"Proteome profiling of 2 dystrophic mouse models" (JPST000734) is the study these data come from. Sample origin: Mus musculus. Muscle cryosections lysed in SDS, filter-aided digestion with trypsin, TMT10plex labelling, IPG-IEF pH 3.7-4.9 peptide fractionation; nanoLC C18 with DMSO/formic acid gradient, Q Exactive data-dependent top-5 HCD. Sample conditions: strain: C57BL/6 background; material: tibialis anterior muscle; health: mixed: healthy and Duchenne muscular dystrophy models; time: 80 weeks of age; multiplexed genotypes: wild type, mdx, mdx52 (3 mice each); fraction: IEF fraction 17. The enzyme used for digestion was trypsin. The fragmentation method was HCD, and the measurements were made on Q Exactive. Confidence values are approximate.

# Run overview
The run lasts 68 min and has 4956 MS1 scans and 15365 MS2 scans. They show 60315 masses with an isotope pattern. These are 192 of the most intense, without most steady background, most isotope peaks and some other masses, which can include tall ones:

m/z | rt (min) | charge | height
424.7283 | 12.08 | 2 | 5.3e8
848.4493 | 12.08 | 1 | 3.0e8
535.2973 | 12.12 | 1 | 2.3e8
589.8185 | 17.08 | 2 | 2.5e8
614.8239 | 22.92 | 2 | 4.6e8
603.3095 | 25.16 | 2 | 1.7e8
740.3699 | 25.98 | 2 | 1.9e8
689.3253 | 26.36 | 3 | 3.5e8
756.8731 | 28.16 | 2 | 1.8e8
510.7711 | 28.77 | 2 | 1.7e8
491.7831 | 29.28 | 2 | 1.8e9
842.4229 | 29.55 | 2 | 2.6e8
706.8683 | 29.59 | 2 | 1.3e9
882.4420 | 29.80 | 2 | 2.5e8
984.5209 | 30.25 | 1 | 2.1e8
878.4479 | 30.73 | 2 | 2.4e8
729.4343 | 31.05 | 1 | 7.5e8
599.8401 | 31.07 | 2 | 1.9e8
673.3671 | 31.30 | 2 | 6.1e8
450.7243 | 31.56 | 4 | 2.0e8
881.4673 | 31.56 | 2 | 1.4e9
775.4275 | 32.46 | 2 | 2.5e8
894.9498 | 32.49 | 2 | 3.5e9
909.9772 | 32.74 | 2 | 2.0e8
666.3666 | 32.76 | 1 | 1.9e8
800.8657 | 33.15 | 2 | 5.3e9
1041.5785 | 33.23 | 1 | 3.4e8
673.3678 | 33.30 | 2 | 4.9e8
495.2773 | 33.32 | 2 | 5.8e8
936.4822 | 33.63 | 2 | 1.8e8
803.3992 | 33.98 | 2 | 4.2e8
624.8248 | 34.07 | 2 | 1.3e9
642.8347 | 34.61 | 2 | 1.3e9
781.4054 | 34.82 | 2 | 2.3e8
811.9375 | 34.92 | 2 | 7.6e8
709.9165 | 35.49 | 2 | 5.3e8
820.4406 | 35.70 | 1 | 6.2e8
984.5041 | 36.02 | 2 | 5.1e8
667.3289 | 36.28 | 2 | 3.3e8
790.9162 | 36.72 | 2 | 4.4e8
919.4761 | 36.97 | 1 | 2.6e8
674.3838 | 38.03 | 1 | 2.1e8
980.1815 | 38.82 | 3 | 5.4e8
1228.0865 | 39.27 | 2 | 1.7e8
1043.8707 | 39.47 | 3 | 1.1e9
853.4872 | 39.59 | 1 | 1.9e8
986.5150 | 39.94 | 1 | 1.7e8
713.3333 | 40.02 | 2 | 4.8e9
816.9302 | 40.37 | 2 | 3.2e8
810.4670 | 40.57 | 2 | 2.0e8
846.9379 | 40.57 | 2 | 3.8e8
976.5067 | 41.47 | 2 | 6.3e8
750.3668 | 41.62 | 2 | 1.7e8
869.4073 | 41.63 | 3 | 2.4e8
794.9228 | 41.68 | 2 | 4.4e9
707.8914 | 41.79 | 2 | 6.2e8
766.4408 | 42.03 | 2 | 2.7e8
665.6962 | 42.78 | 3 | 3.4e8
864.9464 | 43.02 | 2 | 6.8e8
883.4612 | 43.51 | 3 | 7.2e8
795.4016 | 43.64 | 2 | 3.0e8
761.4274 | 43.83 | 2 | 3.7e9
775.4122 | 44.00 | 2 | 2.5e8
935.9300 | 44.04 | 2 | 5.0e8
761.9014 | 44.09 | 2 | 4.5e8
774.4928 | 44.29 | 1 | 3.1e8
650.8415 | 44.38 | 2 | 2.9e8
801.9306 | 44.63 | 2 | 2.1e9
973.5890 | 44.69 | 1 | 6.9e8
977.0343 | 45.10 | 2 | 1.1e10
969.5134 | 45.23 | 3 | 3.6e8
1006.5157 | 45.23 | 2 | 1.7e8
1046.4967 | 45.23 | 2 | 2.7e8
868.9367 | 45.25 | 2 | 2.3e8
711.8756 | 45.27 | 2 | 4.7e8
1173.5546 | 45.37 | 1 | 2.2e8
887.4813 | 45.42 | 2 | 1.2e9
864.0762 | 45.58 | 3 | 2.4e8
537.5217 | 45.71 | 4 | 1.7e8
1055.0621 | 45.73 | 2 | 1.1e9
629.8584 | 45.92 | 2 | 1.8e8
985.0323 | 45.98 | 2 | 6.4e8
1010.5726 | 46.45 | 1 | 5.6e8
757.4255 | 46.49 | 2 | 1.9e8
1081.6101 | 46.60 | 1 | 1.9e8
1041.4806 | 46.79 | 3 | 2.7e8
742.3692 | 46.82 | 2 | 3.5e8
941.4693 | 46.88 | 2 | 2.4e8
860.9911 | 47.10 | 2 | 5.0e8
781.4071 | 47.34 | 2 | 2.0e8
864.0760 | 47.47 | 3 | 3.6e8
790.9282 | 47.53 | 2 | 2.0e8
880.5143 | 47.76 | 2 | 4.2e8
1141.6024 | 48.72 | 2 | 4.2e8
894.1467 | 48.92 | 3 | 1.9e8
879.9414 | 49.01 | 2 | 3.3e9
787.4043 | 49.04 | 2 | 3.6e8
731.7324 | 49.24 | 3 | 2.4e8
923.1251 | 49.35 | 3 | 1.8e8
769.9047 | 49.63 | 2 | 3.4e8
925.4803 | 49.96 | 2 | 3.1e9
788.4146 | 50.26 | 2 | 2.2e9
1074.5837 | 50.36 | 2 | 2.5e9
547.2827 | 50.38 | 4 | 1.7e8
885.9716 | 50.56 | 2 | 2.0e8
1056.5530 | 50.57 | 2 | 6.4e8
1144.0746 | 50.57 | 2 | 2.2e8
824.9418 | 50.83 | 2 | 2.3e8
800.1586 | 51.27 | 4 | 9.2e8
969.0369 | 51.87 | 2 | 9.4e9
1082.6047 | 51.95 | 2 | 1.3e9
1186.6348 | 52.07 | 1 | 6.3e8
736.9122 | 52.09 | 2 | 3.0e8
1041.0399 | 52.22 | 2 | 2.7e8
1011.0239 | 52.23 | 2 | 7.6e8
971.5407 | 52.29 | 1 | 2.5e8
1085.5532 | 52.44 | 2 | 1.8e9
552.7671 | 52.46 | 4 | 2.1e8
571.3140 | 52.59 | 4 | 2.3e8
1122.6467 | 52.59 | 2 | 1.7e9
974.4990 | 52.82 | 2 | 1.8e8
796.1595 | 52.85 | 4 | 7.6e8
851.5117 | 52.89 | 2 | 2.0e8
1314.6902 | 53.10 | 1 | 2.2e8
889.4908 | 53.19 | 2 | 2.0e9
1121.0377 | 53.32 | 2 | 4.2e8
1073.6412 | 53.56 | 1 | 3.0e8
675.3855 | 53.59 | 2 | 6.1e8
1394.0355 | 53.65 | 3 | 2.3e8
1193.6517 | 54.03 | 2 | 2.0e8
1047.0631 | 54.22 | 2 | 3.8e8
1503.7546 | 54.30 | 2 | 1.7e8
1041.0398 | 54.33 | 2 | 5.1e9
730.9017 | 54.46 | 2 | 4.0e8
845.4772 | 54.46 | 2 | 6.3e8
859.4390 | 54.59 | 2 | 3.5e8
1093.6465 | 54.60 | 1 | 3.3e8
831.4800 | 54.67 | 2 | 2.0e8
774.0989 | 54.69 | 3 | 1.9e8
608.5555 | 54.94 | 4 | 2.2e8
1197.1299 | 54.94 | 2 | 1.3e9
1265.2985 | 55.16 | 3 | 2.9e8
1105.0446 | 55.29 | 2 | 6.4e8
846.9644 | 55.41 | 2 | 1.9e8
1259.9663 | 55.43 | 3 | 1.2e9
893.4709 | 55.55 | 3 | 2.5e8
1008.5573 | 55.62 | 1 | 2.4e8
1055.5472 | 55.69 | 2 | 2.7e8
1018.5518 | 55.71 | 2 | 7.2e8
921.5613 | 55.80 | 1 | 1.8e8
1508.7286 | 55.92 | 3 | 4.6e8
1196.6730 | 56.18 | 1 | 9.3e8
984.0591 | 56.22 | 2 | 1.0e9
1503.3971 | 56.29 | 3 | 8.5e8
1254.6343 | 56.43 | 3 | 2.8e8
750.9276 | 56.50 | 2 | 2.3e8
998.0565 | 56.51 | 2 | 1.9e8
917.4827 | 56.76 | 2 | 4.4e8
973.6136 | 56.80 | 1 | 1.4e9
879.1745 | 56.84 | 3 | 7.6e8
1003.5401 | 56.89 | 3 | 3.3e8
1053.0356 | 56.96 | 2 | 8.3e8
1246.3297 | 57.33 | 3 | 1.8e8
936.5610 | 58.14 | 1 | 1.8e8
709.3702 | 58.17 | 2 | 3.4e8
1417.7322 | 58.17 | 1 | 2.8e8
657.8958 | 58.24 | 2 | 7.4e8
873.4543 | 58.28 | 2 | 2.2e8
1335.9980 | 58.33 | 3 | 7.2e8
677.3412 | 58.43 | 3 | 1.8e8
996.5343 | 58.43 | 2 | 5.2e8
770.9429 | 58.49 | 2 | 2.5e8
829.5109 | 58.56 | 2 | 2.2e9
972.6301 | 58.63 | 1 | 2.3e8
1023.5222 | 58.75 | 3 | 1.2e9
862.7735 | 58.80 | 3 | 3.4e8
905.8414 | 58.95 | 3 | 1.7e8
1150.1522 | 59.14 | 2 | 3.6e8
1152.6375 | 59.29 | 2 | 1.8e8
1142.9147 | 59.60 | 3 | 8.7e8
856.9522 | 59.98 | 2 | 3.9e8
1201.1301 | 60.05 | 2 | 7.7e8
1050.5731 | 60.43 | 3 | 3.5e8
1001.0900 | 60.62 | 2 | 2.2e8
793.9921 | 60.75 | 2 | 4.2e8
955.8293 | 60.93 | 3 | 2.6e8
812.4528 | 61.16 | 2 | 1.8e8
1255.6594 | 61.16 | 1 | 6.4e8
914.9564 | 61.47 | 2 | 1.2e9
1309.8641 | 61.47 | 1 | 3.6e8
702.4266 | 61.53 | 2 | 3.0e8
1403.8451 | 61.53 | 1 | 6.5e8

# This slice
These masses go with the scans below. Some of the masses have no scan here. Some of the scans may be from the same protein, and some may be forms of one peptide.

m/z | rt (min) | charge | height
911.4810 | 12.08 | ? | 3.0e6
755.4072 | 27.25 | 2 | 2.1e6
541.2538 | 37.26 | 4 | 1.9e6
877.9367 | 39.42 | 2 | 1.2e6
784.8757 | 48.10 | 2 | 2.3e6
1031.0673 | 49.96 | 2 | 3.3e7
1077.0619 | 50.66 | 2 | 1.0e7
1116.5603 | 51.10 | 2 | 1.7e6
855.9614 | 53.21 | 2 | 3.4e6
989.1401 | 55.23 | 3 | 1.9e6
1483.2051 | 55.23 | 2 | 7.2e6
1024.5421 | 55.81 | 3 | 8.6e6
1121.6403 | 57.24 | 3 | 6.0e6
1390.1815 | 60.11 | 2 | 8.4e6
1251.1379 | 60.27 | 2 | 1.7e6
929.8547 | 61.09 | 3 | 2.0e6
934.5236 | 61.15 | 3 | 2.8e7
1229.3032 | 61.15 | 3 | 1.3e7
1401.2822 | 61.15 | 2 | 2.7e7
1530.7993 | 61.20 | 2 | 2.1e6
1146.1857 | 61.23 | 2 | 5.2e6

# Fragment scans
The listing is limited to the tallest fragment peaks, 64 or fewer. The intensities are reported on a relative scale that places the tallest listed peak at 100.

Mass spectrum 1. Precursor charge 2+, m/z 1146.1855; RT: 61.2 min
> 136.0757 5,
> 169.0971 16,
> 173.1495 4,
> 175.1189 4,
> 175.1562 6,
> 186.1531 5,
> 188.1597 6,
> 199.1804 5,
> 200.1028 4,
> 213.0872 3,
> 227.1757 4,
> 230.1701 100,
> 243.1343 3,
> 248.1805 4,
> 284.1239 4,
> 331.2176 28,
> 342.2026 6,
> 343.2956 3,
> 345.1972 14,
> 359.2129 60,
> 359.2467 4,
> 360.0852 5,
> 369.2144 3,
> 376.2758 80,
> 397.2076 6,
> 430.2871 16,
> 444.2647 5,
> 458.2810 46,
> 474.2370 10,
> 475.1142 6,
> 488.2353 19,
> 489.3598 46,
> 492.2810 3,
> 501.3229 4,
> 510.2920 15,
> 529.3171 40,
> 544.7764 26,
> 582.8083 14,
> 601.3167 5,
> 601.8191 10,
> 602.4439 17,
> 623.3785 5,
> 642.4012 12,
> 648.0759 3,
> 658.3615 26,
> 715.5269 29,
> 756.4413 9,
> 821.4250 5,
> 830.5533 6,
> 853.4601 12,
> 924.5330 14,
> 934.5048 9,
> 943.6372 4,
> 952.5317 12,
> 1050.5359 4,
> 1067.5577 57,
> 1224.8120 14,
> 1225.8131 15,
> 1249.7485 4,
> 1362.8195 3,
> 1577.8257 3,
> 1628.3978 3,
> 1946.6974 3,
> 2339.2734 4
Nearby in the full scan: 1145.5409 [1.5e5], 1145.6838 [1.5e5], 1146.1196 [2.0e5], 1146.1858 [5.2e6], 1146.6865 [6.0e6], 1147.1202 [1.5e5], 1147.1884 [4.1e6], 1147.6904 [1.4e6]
Sequences that fit: {"[TMT6plex]-EVALD[Dehydrated]NVDPAILDLIIK[TMT6plex]": "85%"}
Peak assignments: 169.0971 (internal-PA) | 199.1804 (internal-IL-CO) | 213.0872 (internal-DP) | 227.1757 (internal-IL) | 230.1701 (whole tag) | 284.1239 (internal-DPA) | 331.2176 (a1) | 342.2026 (internal-ILD) | 359.2129 (b1) | 359.2467 (y1-NH3) | 376.2758 (y1) | 397.2076 (internal-DPAI) | 430.2871 (a2) | 458.2810 (b2) | 489.3598 (y2) | 501.3229 (a3) | 510.2920 (internal-PAILD) | 529.3171 (b3) | 602.4439 (y3) | 623.3785 (internal-PAILDL) | 642.4012 (b4) | 715.5269 (y4) | 830.5533 (y5) | 853.4601 (b6) | 924.5330 (a7) | 943.6372 (y6) | 952.5317 (b7) | 1050.5359 (b8-NH3) | 1067.5577 (b8) | 1224.8120 (y9) | 1225.8131 (y9 iso1)

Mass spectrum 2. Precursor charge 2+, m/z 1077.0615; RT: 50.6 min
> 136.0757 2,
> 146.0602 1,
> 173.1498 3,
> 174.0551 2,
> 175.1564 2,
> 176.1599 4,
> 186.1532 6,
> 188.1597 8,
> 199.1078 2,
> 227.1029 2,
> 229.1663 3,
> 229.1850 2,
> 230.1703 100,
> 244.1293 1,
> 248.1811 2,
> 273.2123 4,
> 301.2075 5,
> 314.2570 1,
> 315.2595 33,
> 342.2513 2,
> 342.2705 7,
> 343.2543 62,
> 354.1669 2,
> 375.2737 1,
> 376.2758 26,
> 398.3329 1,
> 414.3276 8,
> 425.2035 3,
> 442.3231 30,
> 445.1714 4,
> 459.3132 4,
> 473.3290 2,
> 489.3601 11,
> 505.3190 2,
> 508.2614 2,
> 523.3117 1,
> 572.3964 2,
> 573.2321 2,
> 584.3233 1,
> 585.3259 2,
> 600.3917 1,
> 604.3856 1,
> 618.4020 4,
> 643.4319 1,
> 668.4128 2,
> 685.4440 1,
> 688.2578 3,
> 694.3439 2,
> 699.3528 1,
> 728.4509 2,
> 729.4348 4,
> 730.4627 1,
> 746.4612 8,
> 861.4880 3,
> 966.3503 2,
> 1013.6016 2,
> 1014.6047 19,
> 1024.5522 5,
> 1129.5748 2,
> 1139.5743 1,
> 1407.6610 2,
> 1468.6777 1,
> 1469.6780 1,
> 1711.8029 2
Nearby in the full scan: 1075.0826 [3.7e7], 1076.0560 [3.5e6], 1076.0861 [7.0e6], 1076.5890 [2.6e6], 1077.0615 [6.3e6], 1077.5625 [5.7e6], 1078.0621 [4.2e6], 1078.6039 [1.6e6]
Sequences that fit: {"[TMT6plex]-IVPEW[Dioxidation]QDYDQEIK[TMT6plex]": "90%"}
Peak assignments: 136.0757 (imm Y) | 199.1078 (internal-PE-CO) | 227.1029 (internal-PE) | 230.1703 (whole tag) | 315.2595 (a1) | 343.2543 (b1) | 376.2758 (y1) | 414.3276 (a2) | 442.3231 (b2) | 445.1714 (internal-PEW[Dioxidation]) | 489.3601 (y2) | 573.2321 (internal-PEW[Dioxidation]Q) | 600.3917 (y3-H2O) | 618.4020 (y3) | 668.4128 (b4) | 688.2578 (internal-PEW[Dioxidation]QD) | 728.4509 (y4-H2O) | 729.4348 (y4-NH3) | 746.4612 (y4) | 861.4880 (y5) | 1024.5522 (y6) | 1129.5748 (b7) | 1139.5743 (y7) | 1407.6610 (b9) | 1468.6777 (y9-NH3) | 1469.6780 (y9-NH3 iso1) | 1711.8029 (y11)

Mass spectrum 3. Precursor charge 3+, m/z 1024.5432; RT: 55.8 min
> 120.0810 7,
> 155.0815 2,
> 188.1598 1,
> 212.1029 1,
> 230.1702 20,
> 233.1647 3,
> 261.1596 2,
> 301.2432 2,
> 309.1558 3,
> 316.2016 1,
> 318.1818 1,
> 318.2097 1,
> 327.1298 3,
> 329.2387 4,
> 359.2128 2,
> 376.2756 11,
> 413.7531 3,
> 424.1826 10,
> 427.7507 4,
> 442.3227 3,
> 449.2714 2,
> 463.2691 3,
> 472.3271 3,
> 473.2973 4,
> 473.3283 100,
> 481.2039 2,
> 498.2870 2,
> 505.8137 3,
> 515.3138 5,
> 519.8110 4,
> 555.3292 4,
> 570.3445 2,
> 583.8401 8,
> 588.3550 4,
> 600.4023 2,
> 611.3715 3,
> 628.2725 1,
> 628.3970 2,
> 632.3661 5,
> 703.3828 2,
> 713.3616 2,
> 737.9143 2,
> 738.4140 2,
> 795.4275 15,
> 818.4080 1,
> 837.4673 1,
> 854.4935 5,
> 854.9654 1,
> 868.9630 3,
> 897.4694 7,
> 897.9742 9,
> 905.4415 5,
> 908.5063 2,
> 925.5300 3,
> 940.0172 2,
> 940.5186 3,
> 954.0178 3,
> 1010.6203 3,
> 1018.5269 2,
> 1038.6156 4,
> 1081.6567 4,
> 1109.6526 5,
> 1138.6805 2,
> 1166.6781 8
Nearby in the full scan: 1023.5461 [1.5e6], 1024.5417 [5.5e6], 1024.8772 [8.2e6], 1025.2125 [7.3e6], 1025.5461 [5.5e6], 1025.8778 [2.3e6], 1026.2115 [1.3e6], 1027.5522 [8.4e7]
Sequences that fit: {"[TMT6plex]-ERIPEALAGPPNDFGLFLSDDDPK[TMT6plex]": "99%"}
Peak assignments: 120.0810 (imm F) | 155.0815 (internal-GP) | 212.1029 (internal-PN) | 230.1702 (whole tag) | 233.1647 (internal-LF-CO) | 261.1596 (internal-LF) | 309.1558 (internal-PPN) | 318.1818 (internal-FGL) | 327.1298 (internal-PND) | 359.2128 (b1) | 376.2756 (y1) | 424.1826 (internal-PPND) | 427.7507 (b5²⁺) | 463.2691 (b6²⁺) | 473.3283 (y2) | 498.2870 (b2-NH3) | 515.3138 (b2) | 519.8110 (b7²⁺) | 555.3292 (b8²⁺) | 570.3445 (y3-H2O) | 583.8401 (b9²⁺) | 588.3550 (y3) | 600.4023 (a3) | 611.3715 (b3-NH3) | 628.2725 (internal-PPNDFG) | 628.3970 (b3) | 632.3661 (b10²⁺) | 703.3828 (y4) | 737.9143 (b12²⁺) | 738.4140 (b12²⁺ iso1) | 795.4275 (b13²⁺) | 818.4080 (y5) | 837.4673 (b5-NH3) | 854.4935 (b5) | 868.9630 (b14²⁺) | 897.4694 (b15²⁺) | 897.9742 (b15²⁺ iso1) | 905.4415 (y6) | 908.5063 (b6-NH3) | 925.5300 (b6) | 954.0178 (b16²⁺) | 1010.6203 (a7) | 1018.5269 (y7) | 1038.6156 (b7) | 1081.6567 (a8) | 1109.6526 (b8) | 1138.6805 (a9) | 1166.6781 (b9)

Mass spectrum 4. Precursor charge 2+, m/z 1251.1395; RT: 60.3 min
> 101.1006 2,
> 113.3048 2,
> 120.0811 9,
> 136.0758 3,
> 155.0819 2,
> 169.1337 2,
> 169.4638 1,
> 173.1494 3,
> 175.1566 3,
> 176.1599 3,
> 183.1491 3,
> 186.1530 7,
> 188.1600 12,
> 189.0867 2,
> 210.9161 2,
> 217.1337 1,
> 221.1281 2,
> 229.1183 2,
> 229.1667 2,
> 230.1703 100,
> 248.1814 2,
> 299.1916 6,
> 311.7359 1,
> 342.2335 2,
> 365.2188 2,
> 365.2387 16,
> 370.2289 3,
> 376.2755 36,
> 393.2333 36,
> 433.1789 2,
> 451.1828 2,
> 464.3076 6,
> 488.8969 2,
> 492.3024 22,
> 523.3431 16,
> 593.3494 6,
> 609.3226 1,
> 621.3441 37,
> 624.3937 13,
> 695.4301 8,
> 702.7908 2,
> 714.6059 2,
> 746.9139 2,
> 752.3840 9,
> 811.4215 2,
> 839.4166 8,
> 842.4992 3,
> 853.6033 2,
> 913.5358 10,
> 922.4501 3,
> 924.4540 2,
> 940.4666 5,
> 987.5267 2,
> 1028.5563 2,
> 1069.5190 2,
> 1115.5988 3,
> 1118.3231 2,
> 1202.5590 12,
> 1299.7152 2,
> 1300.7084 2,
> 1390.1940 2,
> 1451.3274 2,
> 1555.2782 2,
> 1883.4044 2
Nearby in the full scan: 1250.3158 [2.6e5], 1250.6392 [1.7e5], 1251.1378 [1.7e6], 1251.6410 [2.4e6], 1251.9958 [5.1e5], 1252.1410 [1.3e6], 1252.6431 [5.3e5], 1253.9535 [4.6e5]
Sequences that fit: {"[TMT6plex]-YVEMSTFDIASDAFATFK[TMT6plex]": "99%"}
Peak assignments: 120.0811 (imm F) | 136.0758 (imm Y) | 189.0867 (internal-ST) | 229.1183 (internal-VE) | 230.1703 (whole tag) | 365.2387 (a1) | 376.2755 (y1) | 393.2333 (b1) | 451.1828 (internal-STFD) | 464.3076 (a2) | 492.3024 (b2) | 523.3431 (y2) | 593.3494 (a3) | 621.3441 (b3) | 624.3937 (y3) | 695.4301 (y4) | 752.3840 (b4) | 811.4215 (a5) | 839.4166 (b5) | 842.4992 (y5) | 913.5358 (y6) | 922.4501 (b6-H2O) | 940.4666 (b6) | 1028.5563 (y7) | 1069.5190 (b7-H2O) | 1115.5988 (y8) | 1202.5590 (b8) | 1299.7152 (y10) | 1300.7084 (y10 iso1)

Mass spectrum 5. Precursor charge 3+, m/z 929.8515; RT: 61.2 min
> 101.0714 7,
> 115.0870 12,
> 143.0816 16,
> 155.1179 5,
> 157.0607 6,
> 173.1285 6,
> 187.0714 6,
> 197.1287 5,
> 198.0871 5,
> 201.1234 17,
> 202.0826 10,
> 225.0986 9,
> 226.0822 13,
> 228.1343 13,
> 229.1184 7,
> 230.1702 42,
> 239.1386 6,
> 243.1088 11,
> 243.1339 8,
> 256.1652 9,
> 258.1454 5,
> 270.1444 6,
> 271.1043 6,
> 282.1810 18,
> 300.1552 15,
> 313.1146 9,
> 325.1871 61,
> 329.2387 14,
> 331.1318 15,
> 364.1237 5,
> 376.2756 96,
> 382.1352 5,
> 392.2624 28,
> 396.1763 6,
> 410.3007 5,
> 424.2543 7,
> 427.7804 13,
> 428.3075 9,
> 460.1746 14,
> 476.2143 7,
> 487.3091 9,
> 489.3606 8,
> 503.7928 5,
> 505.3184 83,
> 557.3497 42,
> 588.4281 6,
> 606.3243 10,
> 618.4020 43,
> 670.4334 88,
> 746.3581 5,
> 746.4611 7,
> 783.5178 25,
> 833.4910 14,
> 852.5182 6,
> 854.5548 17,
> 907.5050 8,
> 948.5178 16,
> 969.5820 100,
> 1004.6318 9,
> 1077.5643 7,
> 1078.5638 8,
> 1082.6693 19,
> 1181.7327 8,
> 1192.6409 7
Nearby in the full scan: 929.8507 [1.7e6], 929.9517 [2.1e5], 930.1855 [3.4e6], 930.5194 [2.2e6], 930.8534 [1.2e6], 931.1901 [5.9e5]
Sequences that fit: {"[TMT6plex]-VVELLADIVQNSSLEDSQIEK[TMT6plex]": "99%"}
Peak assignments: 101.0714 (imm Q) | 173.1285 (internal-SL-CO) | 187.0714 (internal-AD) | 201.1234 (internal-SL) | 202.0826 (internal-NS) | 228.1343 (internal-VQ) | 229.1184 (internal-VE) | 230.1702 (whole tag) | 243.1088 (internal-QN) | 243.1339 (internal-EL) | 300.1552 (internal-LAD) | 329.2387 (b1) | 376.2756 (y1) | 410.3007 (b2-H2O) | 428.3075 (b2) | 487.3091 (y2-H2O) | 505.3184 (y2) | 557.3497 (b3) | 618.4020 (y3) | 670.4334 (b4) | 746.4611 (y4) | 783.5178 (b5) | 833.4910 (y5) | 854.5548 (b6) | 948.5178 (y6) | 969.5820 (b7) | 1077.5643 (y7) | 1078.5638 (y7 iso1) | 1082.6693 (b8) | 1181.7327 (b9)

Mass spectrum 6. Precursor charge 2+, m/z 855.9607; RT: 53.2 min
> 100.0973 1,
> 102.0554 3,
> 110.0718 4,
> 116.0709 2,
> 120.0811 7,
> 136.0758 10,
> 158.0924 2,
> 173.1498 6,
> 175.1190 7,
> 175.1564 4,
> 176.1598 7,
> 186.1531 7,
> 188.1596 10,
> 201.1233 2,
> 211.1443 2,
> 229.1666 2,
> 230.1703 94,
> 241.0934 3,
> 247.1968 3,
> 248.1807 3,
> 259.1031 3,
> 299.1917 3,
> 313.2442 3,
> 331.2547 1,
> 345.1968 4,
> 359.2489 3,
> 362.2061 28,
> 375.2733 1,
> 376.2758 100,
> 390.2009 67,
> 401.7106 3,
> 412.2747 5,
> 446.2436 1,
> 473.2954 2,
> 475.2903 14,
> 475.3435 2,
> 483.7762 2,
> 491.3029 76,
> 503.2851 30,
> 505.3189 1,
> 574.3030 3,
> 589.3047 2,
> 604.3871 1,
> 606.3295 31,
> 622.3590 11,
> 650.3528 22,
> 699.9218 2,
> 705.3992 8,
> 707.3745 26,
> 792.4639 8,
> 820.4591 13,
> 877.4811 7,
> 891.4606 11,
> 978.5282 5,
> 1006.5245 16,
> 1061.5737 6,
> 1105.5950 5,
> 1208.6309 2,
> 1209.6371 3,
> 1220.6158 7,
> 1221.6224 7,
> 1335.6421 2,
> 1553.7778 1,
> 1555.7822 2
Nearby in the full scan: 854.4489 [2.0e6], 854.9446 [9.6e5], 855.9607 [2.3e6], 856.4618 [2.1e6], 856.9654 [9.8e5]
Sequences that fit: {"[TMT6plex]-C[Carbamidomethyl]LFGLGEVDDK[TMT6plex]": "99%"}
Peak assignments: 102.0554 (imm E) | 120.0811 (imm F) | 230.1703 (whole tag) | 359.2489 (y1-NH3) | 362.2061 (a1) | 376.2758 (y1) | 390.2009 (b1) | 473.2954 (y2-H2O) | 475.2903 (a2) | 491.3029 (y2) | 503.2851 (b2) | 589.3047 (y3-NH3) | 606.3295 (y3) | 622.3590 (a3) | 650.3528 (b3) | 705.3992 (y4) | 707.3745 (b4) | 792.4639 (a5) | 820.4591 (b5) | 877.4811 (b6) | 891.4606 (y6) | 978.5282 (a7) | 1006.5245 (b7) | 1061.5737 (y8) | 1105.5950 (b8) | 1208.6309 (y9) | 1220.6158 (b9) | 1221.6224 (b9 iso1) | 1335.6421 (b10)

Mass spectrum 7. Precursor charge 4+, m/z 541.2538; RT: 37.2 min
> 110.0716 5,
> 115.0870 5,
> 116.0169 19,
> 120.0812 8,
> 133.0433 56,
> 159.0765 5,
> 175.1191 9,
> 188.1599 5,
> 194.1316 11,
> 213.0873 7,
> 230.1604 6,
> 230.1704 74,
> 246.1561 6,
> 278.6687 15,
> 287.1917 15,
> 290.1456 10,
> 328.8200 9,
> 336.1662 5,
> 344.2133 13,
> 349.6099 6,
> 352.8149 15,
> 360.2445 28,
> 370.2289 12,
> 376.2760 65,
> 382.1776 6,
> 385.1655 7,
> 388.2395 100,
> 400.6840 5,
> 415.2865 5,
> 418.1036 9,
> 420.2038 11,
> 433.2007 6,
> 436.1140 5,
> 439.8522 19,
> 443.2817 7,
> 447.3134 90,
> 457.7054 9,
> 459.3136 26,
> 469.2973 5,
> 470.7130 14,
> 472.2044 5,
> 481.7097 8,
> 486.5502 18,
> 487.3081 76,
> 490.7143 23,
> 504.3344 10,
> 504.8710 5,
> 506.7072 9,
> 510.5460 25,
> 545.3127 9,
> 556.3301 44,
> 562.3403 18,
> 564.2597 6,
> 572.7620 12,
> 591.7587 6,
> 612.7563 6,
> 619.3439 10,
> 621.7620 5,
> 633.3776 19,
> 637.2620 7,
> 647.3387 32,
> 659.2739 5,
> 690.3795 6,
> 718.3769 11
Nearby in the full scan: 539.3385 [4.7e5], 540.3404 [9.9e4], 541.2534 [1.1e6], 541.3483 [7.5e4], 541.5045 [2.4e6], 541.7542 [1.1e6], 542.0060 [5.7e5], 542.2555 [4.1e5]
Sequences that fit: {"[TMT6plex]-GTVC[Carbamidomethyl]AANDFNPDADAK[TMT6plex] with a calcium ion in place of two protons (+37.947 Da) (unlocalised)": "90%"}
Peak assignments: 120.0812 (imm F) | 133.0433 (imm C(cam)) | 230.1704 (whole tag) | 287.1917 (b1) | 360.2445 (a2) | 370.2289 (b2-H2O) | 376.2760 (y1) | 385.1655 (y5-NH3²⁺) | 388.2395 (b2) | 433.2007 (y6-H2O²⁺) | 436.1140 (internal-NPD[Cation:Ca]A) | 447.3134 (y2) | 459.3136 (a3) | 469.2973 (b3-H2O) | 487.3081 (b3) | 490.7143 (y7-NH3²⁺) | 545.3127 (y3-NH3) | 562.3403 (y3) | 572.7620 (y8²⁺) | 619.3439 (a4) | 621.7620 (y9-NH3²⁺) | 633.3776 (y4) | 647.3387 (b4) | 690.3795 (a5) | 718.3769 (b5)

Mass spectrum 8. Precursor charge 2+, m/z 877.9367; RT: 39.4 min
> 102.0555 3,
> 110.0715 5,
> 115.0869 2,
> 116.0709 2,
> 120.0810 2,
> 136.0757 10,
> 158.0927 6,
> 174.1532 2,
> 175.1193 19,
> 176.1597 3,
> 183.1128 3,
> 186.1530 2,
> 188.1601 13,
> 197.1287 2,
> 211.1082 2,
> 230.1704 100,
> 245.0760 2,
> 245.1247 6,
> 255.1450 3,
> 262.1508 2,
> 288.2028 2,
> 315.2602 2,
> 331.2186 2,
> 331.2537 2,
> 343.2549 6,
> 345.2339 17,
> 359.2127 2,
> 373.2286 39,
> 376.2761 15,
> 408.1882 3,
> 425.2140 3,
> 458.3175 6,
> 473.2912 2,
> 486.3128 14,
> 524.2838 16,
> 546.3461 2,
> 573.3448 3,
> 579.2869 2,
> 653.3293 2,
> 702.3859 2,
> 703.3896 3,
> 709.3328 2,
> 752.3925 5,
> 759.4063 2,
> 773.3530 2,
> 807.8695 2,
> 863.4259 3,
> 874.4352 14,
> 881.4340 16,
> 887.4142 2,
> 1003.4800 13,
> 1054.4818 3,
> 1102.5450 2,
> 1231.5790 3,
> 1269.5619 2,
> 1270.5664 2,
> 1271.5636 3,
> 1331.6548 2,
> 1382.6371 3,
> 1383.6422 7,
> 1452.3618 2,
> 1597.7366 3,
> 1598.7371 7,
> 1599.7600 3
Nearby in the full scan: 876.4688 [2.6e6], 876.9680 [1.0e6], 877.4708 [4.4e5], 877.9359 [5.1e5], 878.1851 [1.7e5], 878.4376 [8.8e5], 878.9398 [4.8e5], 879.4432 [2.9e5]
Sequences that fit: {"[TMT6plex]-EITEGDEVEVYSR": "99%"}
Peak assignments: 102.0555 (imm E) | 136.0757 (imm Y) | 158.0927 (y1-NH3) | 175.1193 (y1) | 230.1704 (whole tag) | 245.1247 (y2-NH3) | 262.1508 (y2) | 331.2186 (a1) | 359.2127 (b1) | 408.1882 (y3-NH3) | 425.2140 (y3) | 524.2838 (y4) | 573.3448 (b3) | 653.3293 (y5) | 702.3859 (b4) | 752.3925 (y6) | 759.4063 (b5) | 863.4259 (y7-H2O) | 874.4352 (b6) | 881.4340 (y7) | 1003.4800 (b7) | 1102.5450 (b8) | 1231.5790 (b9)

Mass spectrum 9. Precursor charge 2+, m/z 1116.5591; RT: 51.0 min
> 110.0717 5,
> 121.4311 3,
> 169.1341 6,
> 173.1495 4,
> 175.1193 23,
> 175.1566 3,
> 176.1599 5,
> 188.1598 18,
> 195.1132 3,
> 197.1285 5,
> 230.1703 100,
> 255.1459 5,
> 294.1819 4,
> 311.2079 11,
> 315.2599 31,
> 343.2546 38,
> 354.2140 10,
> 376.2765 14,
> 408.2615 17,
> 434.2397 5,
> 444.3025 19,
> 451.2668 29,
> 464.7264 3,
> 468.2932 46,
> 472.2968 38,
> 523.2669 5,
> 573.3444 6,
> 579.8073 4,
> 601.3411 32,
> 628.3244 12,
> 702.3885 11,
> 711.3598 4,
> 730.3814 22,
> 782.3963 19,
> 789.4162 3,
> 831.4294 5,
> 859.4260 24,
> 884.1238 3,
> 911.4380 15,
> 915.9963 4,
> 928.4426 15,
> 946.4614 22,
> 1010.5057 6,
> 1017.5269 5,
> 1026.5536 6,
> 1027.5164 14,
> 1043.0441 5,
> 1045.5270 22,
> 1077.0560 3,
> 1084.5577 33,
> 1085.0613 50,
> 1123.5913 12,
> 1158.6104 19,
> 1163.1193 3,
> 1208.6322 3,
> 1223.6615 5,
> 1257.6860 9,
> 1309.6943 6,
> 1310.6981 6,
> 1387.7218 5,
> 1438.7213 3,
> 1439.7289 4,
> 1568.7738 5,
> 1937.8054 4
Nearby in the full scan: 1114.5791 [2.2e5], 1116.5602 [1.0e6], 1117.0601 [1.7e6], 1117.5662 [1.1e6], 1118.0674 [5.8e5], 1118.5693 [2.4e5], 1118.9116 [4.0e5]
Sequences that fit: {"[TMT6plex]-LEEEESVLVEAM[Oxidation]C[Carbamidomethyl]PPVR": "99%"}
Peak assignments: 169.1341 (internal-PV-CO) | 175.1193 (y1) | 195.1132 (internal-PP) | 197.1285 (internal-PV) | 230.1703 (whole tag) | 294.1819 (internal-PPV) | 315.2599 (a1) | 343.2546 (b1) | 354.2140 (y3-NH3) | 444.3025 (a2) | 451.2668 (y4-NH3) | 468.2932 (y4) | 472.2968 (b2) | 573.3444 (a3) | 601.3411 (b3) | 628.3244 (y5) | 702.3885 (a4) | 711.3598 (y6-CH4SO) | 730.3814 (b4) | 782.3963 (y7-CH4SO) | 831.4294 (a5) | 859.4260 (b5) | 911.4380 (y8-CH4SO) | 928.4426 (b6-H2O) | 946.4614 (b6) | 1010.5057 (y9-CH4SO) | 1017.5269 (a7) | 1027.5164 (b7-H2O) | 1045.5270 (b7) | 1084.5577 (prec-CH4SO²⁺) | 1085.0613 (prec-CH4SO²⁺ iso1) | 1123.5913 (y10-CH4SO) | 1158.6104 (b8) | 1257.6860 (b9) | 1309.6943 (y12-CH4SO) | 1310.6981 (y12-CH4SO iso1)

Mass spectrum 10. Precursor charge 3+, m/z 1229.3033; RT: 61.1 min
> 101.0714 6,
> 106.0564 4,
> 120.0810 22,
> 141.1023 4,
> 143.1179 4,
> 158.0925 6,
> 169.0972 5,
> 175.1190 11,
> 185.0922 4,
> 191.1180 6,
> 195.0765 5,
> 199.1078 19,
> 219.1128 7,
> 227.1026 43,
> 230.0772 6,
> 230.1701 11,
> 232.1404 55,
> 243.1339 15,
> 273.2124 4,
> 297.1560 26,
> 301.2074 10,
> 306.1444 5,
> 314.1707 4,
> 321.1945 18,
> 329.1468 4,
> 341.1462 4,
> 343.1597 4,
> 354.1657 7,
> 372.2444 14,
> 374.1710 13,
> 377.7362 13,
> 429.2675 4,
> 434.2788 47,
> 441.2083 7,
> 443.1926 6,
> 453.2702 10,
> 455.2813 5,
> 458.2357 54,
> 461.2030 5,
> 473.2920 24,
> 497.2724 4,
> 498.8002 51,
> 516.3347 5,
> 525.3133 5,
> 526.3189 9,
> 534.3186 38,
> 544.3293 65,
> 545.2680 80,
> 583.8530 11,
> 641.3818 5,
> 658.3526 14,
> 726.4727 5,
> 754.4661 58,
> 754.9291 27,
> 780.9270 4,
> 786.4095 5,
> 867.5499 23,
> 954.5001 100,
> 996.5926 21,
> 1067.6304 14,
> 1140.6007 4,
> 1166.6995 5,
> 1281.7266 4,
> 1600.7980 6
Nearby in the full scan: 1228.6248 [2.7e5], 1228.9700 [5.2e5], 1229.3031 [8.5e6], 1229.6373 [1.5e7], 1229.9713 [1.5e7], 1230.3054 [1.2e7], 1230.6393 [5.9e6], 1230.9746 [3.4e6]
Sequences that fit: {"[TMT6plex]-AATAPLLEAVDNLSAFASNPEFSSVPAQISPEGR": "99%"}
Peak assignments: 101.0714 (imm Q) | 120.0810 (imm F) | 141.1023 (internal-AP-CO) | 158.0925 (y1-NH3) | 169.0972 (internal-AP) | 175.1190 (y1) | 185.0922 (internal-SP) | 191.1180 (internal-AF-CO) | 199.1078 (internal-PE-CO) | 219.1128 (internal-AF) | 227.1026 (internal-PE) | 230.0772 (internal-DN) | 230.1701 (whole tag) | 232.1404 (y2) | 243.1339 (internal-LE) | 273.2124 (a1) | 297.1560 (internal-PAQ) | 301.2074 (b1) | 306.1444 (internal-SAF) | 314.1707 (internal-LEA) | 329.1468 (internal-VDN) | 341.1462 (internal-NPE) | 343.1597 (internal-DNL) | 372.2444 (b2) | 374.1710 (internal-PEF) | 441.2083 (y4-NH3) | 453.2702 (internal-PLLE) | 455.2813 (b3-H2O) | 458.2357 (y4) | 461.2030 (internal-PEFS) | 473.2920 (b3) | 497.2724 (internal-PAQIS) | 516.3347 (a4) | 526.3189 (b4-H2O) | 544.3293 (b4) | 545.2680 (y5) | 641.3818 (b5) | 658.3526 (y6) | 726.4727 (a6) | 754.4661 (b6) | 786.4095 (y7) | 867.5499 (b7) | 954.5001 (y9) | 996.5926 (b8) | 1067.6304 (b9) | 1140.6007 (y11) | 1166.6995 (b10) | 1281.7266 (b11) | 1600.7980 (y15)

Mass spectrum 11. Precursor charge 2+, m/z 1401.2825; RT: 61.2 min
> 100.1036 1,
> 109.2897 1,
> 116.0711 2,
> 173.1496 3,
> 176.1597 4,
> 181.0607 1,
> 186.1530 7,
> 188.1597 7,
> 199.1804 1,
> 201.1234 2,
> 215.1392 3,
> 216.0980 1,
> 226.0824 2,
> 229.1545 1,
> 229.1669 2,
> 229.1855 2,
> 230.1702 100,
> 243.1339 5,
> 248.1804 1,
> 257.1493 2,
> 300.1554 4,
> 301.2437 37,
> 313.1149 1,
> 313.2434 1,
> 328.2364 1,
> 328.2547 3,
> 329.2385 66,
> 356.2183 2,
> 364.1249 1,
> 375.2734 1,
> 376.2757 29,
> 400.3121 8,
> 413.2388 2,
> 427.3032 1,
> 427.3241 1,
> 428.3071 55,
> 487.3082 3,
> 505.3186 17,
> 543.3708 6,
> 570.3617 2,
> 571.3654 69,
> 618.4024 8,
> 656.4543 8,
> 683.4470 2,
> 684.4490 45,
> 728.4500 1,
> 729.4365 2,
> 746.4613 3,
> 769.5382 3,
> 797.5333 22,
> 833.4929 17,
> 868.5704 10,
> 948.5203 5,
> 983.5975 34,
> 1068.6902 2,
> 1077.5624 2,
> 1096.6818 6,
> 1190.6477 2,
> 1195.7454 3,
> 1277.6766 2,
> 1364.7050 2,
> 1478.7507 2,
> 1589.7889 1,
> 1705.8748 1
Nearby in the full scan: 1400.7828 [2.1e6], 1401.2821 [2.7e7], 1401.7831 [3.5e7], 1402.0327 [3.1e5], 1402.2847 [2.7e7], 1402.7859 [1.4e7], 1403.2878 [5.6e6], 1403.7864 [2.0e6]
Relative to scan 5, this peptide measures about 14.02 Da heavier. Recurring here: scan 5's b2, y1, y2, y3, y4, y5, y6 and y7. Moved by the same mass: scan 5's b3 to 571.3654, b4 to 684.4490, b5 to 797.5333, b6 to 868.5704, b7 to 983.5975.
Sequences that fit: {"[TMT6plex]-VVE[Methyl]LLADIVQNSSLEDSQIEK[TMT6plex]": "90%"}
Peak assignments: 201.1234 (internal-SL) | 215.1392 (internal-VE[Methyl]-CO) | 216.0980 (internal-SQ) | 229.1545 (internal-E[Methyl]L-CO) | 230.1702 (whole tag) | 243.1339 (internal-VE[Methyl]) | 257.1493 (internal-E[Methyl]L) | 300.1554 (internal-LAD) | 301.2437 (a1) | 329.2385 (b1) | 356.2183 (internal-VE[Methyl]L) | 376.2757 (y1) | 400.3121 (a2) | 413.2388 (internal-LLAD) | 428.3071 (b2) | 487.3082 (y2-H2O) | 505.3186 (y2) | 543.3708 (a3) | 571.3654 (b3) | 618.4024 (y3) | 656.4543 (a4) | 684.4490 (b4) | 728.4500 (y4-H2O) | 729.4365 (y4-NH3) | 746.4613 (y4) | 769.5382 (a5) | 797.5333 (b5) | 833.4929 (y5) | 868.5704 (b6) | 948.5203 (y6) | 983.5975 (b7) | 1068.6902 (a8) | 1077.5624 (y7) | 1096.6818 (b8) | 1190.6477 (y8) | 1195.7454 (b9) | 1277.6766 (y9) | 1364.7050 (y10) | 1478.7507 (y11) | 1589.7889 (y12-NH3) | 1705.8748 (y13)

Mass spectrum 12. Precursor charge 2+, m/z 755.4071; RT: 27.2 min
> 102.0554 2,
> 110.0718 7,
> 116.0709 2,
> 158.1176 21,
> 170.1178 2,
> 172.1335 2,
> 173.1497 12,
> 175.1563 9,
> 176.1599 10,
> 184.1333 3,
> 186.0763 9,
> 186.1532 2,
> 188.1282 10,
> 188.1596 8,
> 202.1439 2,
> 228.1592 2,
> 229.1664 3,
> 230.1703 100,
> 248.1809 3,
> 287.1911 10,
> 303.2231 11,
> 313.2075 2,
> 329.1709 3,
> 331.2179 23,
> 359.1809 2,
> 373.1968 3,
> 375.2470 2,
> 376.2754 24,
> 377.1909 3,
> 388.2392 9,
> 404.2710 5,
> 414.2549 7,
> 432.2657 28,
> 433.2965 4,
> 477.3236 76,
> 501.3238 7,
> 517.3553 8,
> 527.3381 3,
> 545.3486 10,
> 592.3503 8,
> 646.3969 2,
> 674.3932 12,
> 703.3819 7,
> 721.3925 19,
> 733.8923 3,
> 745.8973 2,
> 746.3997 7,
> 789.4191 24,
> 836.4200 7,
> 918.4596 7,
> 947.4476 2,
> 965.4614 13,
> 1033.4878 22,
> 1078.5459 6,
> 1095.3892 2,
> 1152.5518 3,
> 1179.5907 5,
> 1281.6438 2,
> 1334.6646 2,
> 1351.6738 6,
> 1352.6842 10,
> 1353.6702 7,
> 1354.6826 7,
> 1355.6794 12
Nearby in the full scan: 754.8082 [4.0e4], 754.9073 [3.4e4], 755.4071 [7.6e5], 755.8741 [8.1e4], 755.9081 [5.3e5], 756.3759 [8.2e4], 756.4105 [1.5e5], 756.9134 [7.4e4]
Sequences that fit: {"[TMT6plex]-TTIEDEDTK[TMT6plex]": "99%"}
Peak assignments: 102.0554 (imm E) | 230.1703 (whole tag) | 303.2231 (a1) | 331.2179 (b1) | 376.2754 (y1) | 404.2710 (a2) | 414.2549 (b2-H2O) | 432.2657 (b2) | 477.3236 (y2) | 517.3553 (a3) | 527.3381 (b3-H2O) | 545.3486 (b3) | 592.3503 (y3) | 646.3969 (a4) | 674.3932 (b4) | 703.3819 (y4-H2O) | 721.3925 (y4) | 746.3997 (prec-H2O²⁺) | 789.4191 (b5) | 836.4200 (y5) | 918.4596 (b6) | 947.4476 (y6-H2O) | 965.4614 (y6) | 1033.4878 (b7) | 1078.5459 (y7) | 1179.5907 (y8)

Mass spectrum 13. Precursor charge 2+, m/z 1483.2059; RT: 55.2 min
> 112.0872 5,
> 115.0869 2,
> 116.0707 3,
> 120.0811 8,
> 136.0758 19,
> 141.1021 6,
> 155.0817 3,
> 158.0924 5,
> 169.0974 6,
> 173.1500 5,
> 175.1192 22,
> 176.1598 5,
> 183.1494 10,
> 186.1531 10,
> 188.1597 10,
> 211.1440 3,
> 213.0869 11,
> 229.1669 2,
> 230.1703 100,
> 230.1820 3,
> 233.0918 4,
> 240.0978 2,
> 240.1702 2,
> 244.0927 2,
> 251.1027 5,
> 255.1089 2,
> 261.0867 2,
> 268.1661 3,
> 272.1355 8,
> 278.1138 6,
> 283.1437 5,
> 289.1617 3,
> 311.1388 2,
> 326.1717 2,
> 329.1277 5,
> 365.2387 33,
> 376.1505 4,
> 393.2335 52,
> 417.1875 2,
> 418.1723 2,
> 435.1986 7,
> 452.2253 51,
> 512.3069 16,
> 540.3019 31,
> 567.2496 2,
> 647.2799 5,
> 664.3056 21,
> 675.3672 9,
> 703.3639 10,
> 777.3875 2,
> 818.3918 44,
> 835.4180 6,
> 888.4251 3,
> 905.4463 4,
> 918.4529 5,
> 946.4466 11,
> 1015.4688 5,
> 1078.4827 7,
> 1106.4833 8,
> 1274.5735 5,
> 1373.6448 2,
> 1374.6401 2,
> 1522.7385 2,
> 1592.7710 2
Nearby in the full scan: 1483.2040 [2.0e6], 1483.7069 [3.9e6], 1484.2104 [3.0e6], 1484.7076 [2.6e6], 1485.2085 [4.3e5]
Sequences that fit: {"[TMT6plex]-YFYDQC[Carbamidomethyl]PAVAGYGPIEQLPDYNR": "99%"}
Peak assignments: 112.0872 (imm R-NH3) | 120.0811 (imm F) | 136.0758 (imm Y) | 141.1021 (internal-PA-CO) | 155.0817 (internal-GP) | 158.0924 (y1-NH3) | 169.0974 (internal-PA) | 175.1192 (y1) | 183.1494 (internal-PI-CO) | 211.1440 (internal-PI) | 213.0869 (internal-PD) | 230.1703 (whole tag) | 244.0927 (internal-DQ) | 268.1661 (internal-PAV) | 272.1355 (y2-NH3) | 278.1138 (internal-YN) | 283.1437 (internal-FY-CO) | 289.1617 (y2) | 311.1388 (internal-FY) | 326.1717 (internal-LPD) | 329.1277 (internal-C[Carbamidomethyl]PA) | 365.2387 (a1) | 376.1505 (internal-PDY) | 393.2335 (b1) | 435.1986 (y3-NH3) | 452.2253 (y3) | 512.3069 (a2) | 540.3019 (b2) | 567.2496 (y4) | 647.2799 (y5-NH3) | 664.3056 (y5) | 675.3672 (a3) | 703.3639 (b3) | 777.3875 (y6) | 818.3918 (b4) | 888.4251 (y7-NH3) | 905.4463 (y7) | 918.4529 (a5) | 946.4466 (b5) | 1078.4827 (a6) | 1106.4833 (b6) | 1274.5735 (b8) | 1373.6448 (b9) | 1374.6401 (b9 iso1) | 1592.7710 (y14)

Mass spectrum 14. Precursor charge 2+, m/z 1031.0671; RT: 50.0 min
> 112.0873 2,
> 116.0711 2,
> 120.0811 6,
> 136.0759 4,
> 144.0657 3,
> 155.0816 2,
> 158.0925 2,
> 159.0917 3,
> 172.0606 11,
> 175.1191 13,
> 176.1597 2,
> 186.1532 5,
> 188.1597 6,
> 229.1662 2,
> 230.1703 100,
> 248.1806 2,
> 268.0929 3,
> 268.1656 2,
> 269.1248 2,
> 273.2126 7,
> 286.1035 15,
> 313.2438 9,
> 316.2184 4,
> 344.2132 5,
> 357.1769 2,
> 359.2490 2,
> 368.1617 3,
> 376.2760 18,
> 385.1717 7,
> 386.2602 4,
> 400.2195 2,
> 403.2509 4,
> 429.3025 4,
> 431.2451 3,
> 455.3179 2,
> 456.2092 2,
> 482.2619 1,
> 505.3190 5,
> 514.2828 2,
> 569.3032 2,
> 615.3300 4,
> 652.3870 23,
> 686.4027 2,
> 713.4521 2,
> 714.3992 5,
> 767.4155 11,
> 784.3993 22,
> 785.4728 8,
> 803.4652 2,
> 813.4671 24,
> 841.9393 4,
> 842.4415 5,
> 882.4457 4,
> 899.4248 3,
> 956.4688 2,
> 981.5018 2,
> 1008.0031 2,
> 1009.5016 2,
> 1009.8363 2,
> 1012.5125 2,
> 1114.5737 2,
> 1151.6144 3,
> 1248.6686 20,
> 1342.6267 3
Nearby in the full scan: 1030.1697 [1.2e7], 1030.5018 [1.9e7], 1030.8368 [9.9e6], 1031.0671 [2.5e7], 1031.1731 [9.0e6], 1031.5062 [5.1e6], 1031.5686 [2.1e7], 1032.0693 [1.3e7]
Sequences that fit: {"[TMT6plex]-ANVAK[Succinyl]PGLVDDFEK[TMT6plex]": "85%"}
Peak assignments: 120.0811 (imm F) | 230.1703 (whole tag) | 268.1656 (internal-PGL) | 273.2126 (a1) | 359.2490 (y1-NH3) | 376.2760 (y1) | 482.2619 (internal-PGLVD) | 505.3190 (y2) | 652.3870 (y3) | 767.4155 (y4) | 785.4728 (a5) | 813.4671 (b5) | 882.4457 (y5) | 981.5018 (y6) | 1151.6144 (y8) | 1248.6686 (y9)

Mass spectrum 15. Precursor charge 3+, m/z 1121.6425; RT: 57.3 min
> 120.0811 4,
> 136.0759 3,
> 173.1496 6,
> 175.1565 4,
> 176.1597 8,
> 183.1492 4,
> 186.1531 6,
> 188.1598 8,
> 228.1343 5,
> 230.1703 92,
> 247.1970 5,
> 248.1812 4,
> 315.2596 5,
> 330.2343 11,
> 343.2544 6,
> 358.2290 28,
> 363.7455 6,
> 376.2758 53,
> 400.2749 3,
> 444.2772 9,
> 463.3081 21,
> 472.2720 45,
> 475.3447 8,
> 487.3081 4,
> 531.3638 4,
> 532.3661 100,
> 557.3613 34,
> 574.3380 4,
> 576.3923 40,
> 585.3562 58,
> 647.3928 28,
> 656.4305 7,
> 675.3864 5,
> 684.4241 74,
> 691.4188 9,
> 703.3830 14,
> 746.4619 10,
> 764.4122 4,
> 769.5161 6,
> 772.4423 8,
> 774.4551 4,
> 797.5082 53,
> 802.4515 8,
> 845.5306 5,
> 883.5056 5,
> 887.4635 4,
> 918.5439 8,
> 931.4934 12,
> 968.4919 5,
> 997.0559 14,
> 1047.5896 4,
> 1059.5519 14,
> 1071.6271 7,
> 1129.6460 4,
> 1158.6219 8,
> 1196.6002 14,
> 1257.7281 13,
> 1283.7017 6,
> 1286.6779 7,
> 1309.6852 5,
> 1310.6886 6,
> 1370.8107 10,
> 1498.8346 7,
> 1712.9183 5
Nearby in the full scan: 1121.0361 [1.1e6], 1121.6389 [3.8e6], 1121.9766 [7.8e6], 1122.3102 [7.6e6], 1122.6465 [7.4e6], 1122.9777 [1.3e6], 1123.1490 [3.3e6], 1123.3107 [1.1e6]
Sequences that fit: {"[TMT6plex]-QNIVLPPDDK[TMT6plex]GELDLPLENLDLSK[TMT6plex]": "99%"}
Peak assignments: 228.1343 (internal-NI) | 230.1703 (whole tag) | 330.2343 (a1) | 358.2290 (b1) | 376.2758 (y1) | 444.2772 (a2) | 463.3081 (y2) | 472.2720 (b2) | 557.3613 (a3) | 576.3923 (y3) | 585.3562 (b3) | 656.4305 (a4) | 684.4241 (b4) | 691.4188 (y4) | 769.5161 (a5) | 797.5082 (b5) | 918.5439 (y6) | 997.0559 (b14²⁺) | 1047.5896 (y7) | 1071.6271 (y15²⁺) | 1257.7281 (y9) | 1283.7017 (y19²⁺) | 1370.8107 (y10)

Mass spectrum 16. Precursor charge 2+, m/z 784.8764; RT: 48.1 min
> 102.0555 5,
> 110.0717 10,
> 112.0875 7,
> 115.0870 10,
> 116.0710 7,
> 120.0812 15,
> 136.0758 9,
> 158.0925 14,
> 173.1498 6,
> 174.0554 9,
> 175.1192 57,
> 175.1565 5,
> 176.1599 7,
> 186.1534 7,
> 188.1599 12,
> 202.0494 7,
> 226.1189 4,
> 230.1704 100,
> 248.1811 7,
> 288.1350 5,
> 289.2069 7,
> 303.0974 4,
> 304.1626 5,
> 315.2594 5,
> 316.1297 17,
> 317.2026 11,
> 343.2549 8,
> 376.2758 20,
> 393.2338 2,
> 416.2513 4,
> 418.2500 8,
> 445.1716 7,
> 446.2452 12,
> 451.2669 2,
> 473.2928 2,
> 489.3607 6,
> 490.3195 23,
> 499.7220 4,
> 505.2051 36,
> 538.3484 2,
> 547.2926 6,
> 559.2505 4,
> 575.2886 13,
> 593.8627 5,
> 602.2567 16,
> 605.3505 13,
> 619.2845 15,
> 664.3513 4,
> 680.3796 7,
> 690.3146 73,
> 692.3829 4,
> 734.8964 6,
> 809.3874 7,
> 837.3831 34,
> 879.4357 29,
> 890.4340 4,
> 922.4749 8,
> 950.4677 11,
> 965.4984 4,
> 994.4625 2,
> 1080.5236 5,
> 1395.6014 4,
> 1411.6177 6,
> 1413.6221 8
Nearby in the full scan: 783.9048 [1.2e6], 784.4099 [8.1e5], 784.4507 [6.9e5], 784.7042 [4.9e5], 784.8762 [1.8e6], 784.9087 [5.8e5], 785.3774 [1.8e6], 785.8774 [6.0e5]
Sequences that fit: {"[TMT6plex]-SEEDFLPW[Dioxidation]ER": "90%"}
Peak assignments: 102.0555 (imm E) | 112.0875 (imm R-NH3) | 120.0812 (imm F) | 158.0925 (y1-NH3) | 175.1192 (y1) | 230.1704 (whole tag) | 288.1350 (internal-PW[Dioxidation]-CO) | 289.2069 (a1) | 304.1626 (y2) | 316.1297 (internal-PW[Dioxidation]) | 317.2026 (b1) | 418.2500 (a2) | 445.1716 (internal-PW[Dioxidation]E) | 446.2452 (b2) | 505.2051 (y3-NH3) | 547.2926 (a3) | 575.2886 (b3) | 602.2567 (y4-NH3) | 619.2845 (y4) | 690.3146 (b4) | 809.3874 (a5) | 837.3831 (b5) | 879.4357 (y6) | 922.4749 (a6) | 950.4677 (b6) | 994.4625 (y7)

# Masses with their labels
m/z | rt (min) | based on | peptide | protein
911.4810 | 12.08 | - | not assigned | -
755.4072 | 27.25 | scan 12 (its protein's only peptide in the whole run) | [TMT6plex]-TTIEDEDTK[TMT6plex] | Camk2a (or a close relative) (rests on one peptide)
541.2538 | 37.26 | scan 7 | [TMT6plex]-GTVC[Carbamidomethyl]AANDFNPDADAK[TMT6plex] + a calcium ion in place of two protons (+37.947 Da) (site open) | Anxa6
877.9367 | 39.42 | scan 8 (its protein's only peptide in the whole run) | [TMT6plex]-EITEGDEVEVYSR | Fxr2 (rests on one peptide)
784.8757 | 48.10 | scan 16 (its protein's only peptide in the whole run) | [TMT6plex]-SEEDFLPW[Dioxidation]ER | Enpep (rests on one peptide)
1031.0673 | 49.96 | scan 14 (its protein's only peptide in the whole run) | [TMT6plex]-ANVAK[Succinyl]PGLVDDFEK[TMT6plex] | Atp5pd (rests on one peptide)
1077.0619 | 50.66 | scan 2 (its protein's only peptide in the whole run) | [TMT6plex]-IVPEW[Dioxidation]QDYDQEIK[TMT6plex] | Uggt1 (rests on one peptide)
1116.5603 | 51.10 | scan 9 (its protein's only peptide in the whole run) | [TMT6plex]-LEEEESVLVEAM[Oxidation]C[Carbamidomethyl]PPVR | Carns1 (rests on one peptide)
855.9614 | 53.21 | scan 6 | [TMT6plex]-C[Carbamidomethyl]LFGLGEVDDK[TMT6plex] | Klhl41
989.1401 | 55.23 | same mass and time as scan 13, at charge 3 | [TMT6plex]-YFYDQC[Carbamidomethyl]PAVAGYGPIEQLPDYNR | Uqcrc1
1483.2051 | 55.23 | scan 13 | [TMT6plex]-YFYDQC[Carbamidomethyl]PAVAGYGPIEQLPDYNR | Uqcrc1
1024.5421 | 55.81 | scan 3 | [TMT6plex]-ERIPEALAGPPNDFGLFLSDDDPK[TMT6plex] | Tln1
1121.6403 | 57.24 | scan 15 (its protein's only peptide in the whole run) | [TMT6plex]-QNIVLPPDDK[TMT6plex]GELDLPLENLDLSK[TMT6plex] | Otud4 (rests on one peptide)
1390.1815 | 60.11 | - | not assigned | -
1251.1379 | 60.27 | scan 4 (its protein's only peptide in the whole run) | [TMT6plex]-YVEMSTFDIASDAFATFK[TMT6plex] | Cab39 (rests on one peptide)
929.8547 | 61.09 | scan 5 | [TMT6plex]-VVELLADIVQNSSLEDSQIEK[TMT6plex] | Uqcrc1
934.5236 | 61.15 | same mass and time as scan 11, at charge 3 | [TMT6plex]-VVE[Methyl]LLADIVQNSSLEDSQIEK[TMT6plex] | Uqcrc1
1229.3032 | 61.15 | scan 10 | [TMT6plex]-AATAPLLEAVDNLSAFASNPEFSSVPAQISPEGR | Tln1
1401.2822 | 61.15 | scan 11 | [TMT6plex]-VVE[Methyl]LLADIVQNSSLEDSQIEK[TMT6plex] | Uqcrc1
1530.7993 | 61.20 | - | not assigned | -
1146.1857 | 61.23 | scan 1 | [TMT6plex]-EVALD[Dehydrated]NVDPAILDLIIK[TMT6plex] | Klhl41

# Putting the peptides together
- Scans 1 and 6: 2 peptides of Kelch-like protein 41 (Klhl41, A2AUC9). These scans cover residues 73-89 and 389-399 of its 606 residues.
- Scans 3 and 10: 2 peptides of Talin-1 (Tln1, P26039). These scans cover residues 34-57 and 1560-1593 of its 2541 residues.
- Scans 5, 11 and 13: 2 peptides of Cytochrome b-c1 complex subunit 1, mitochondrial (Uqcrc1, Q9CZ13). These scans cover residues 143-163 and 448-470 of its 480 residues.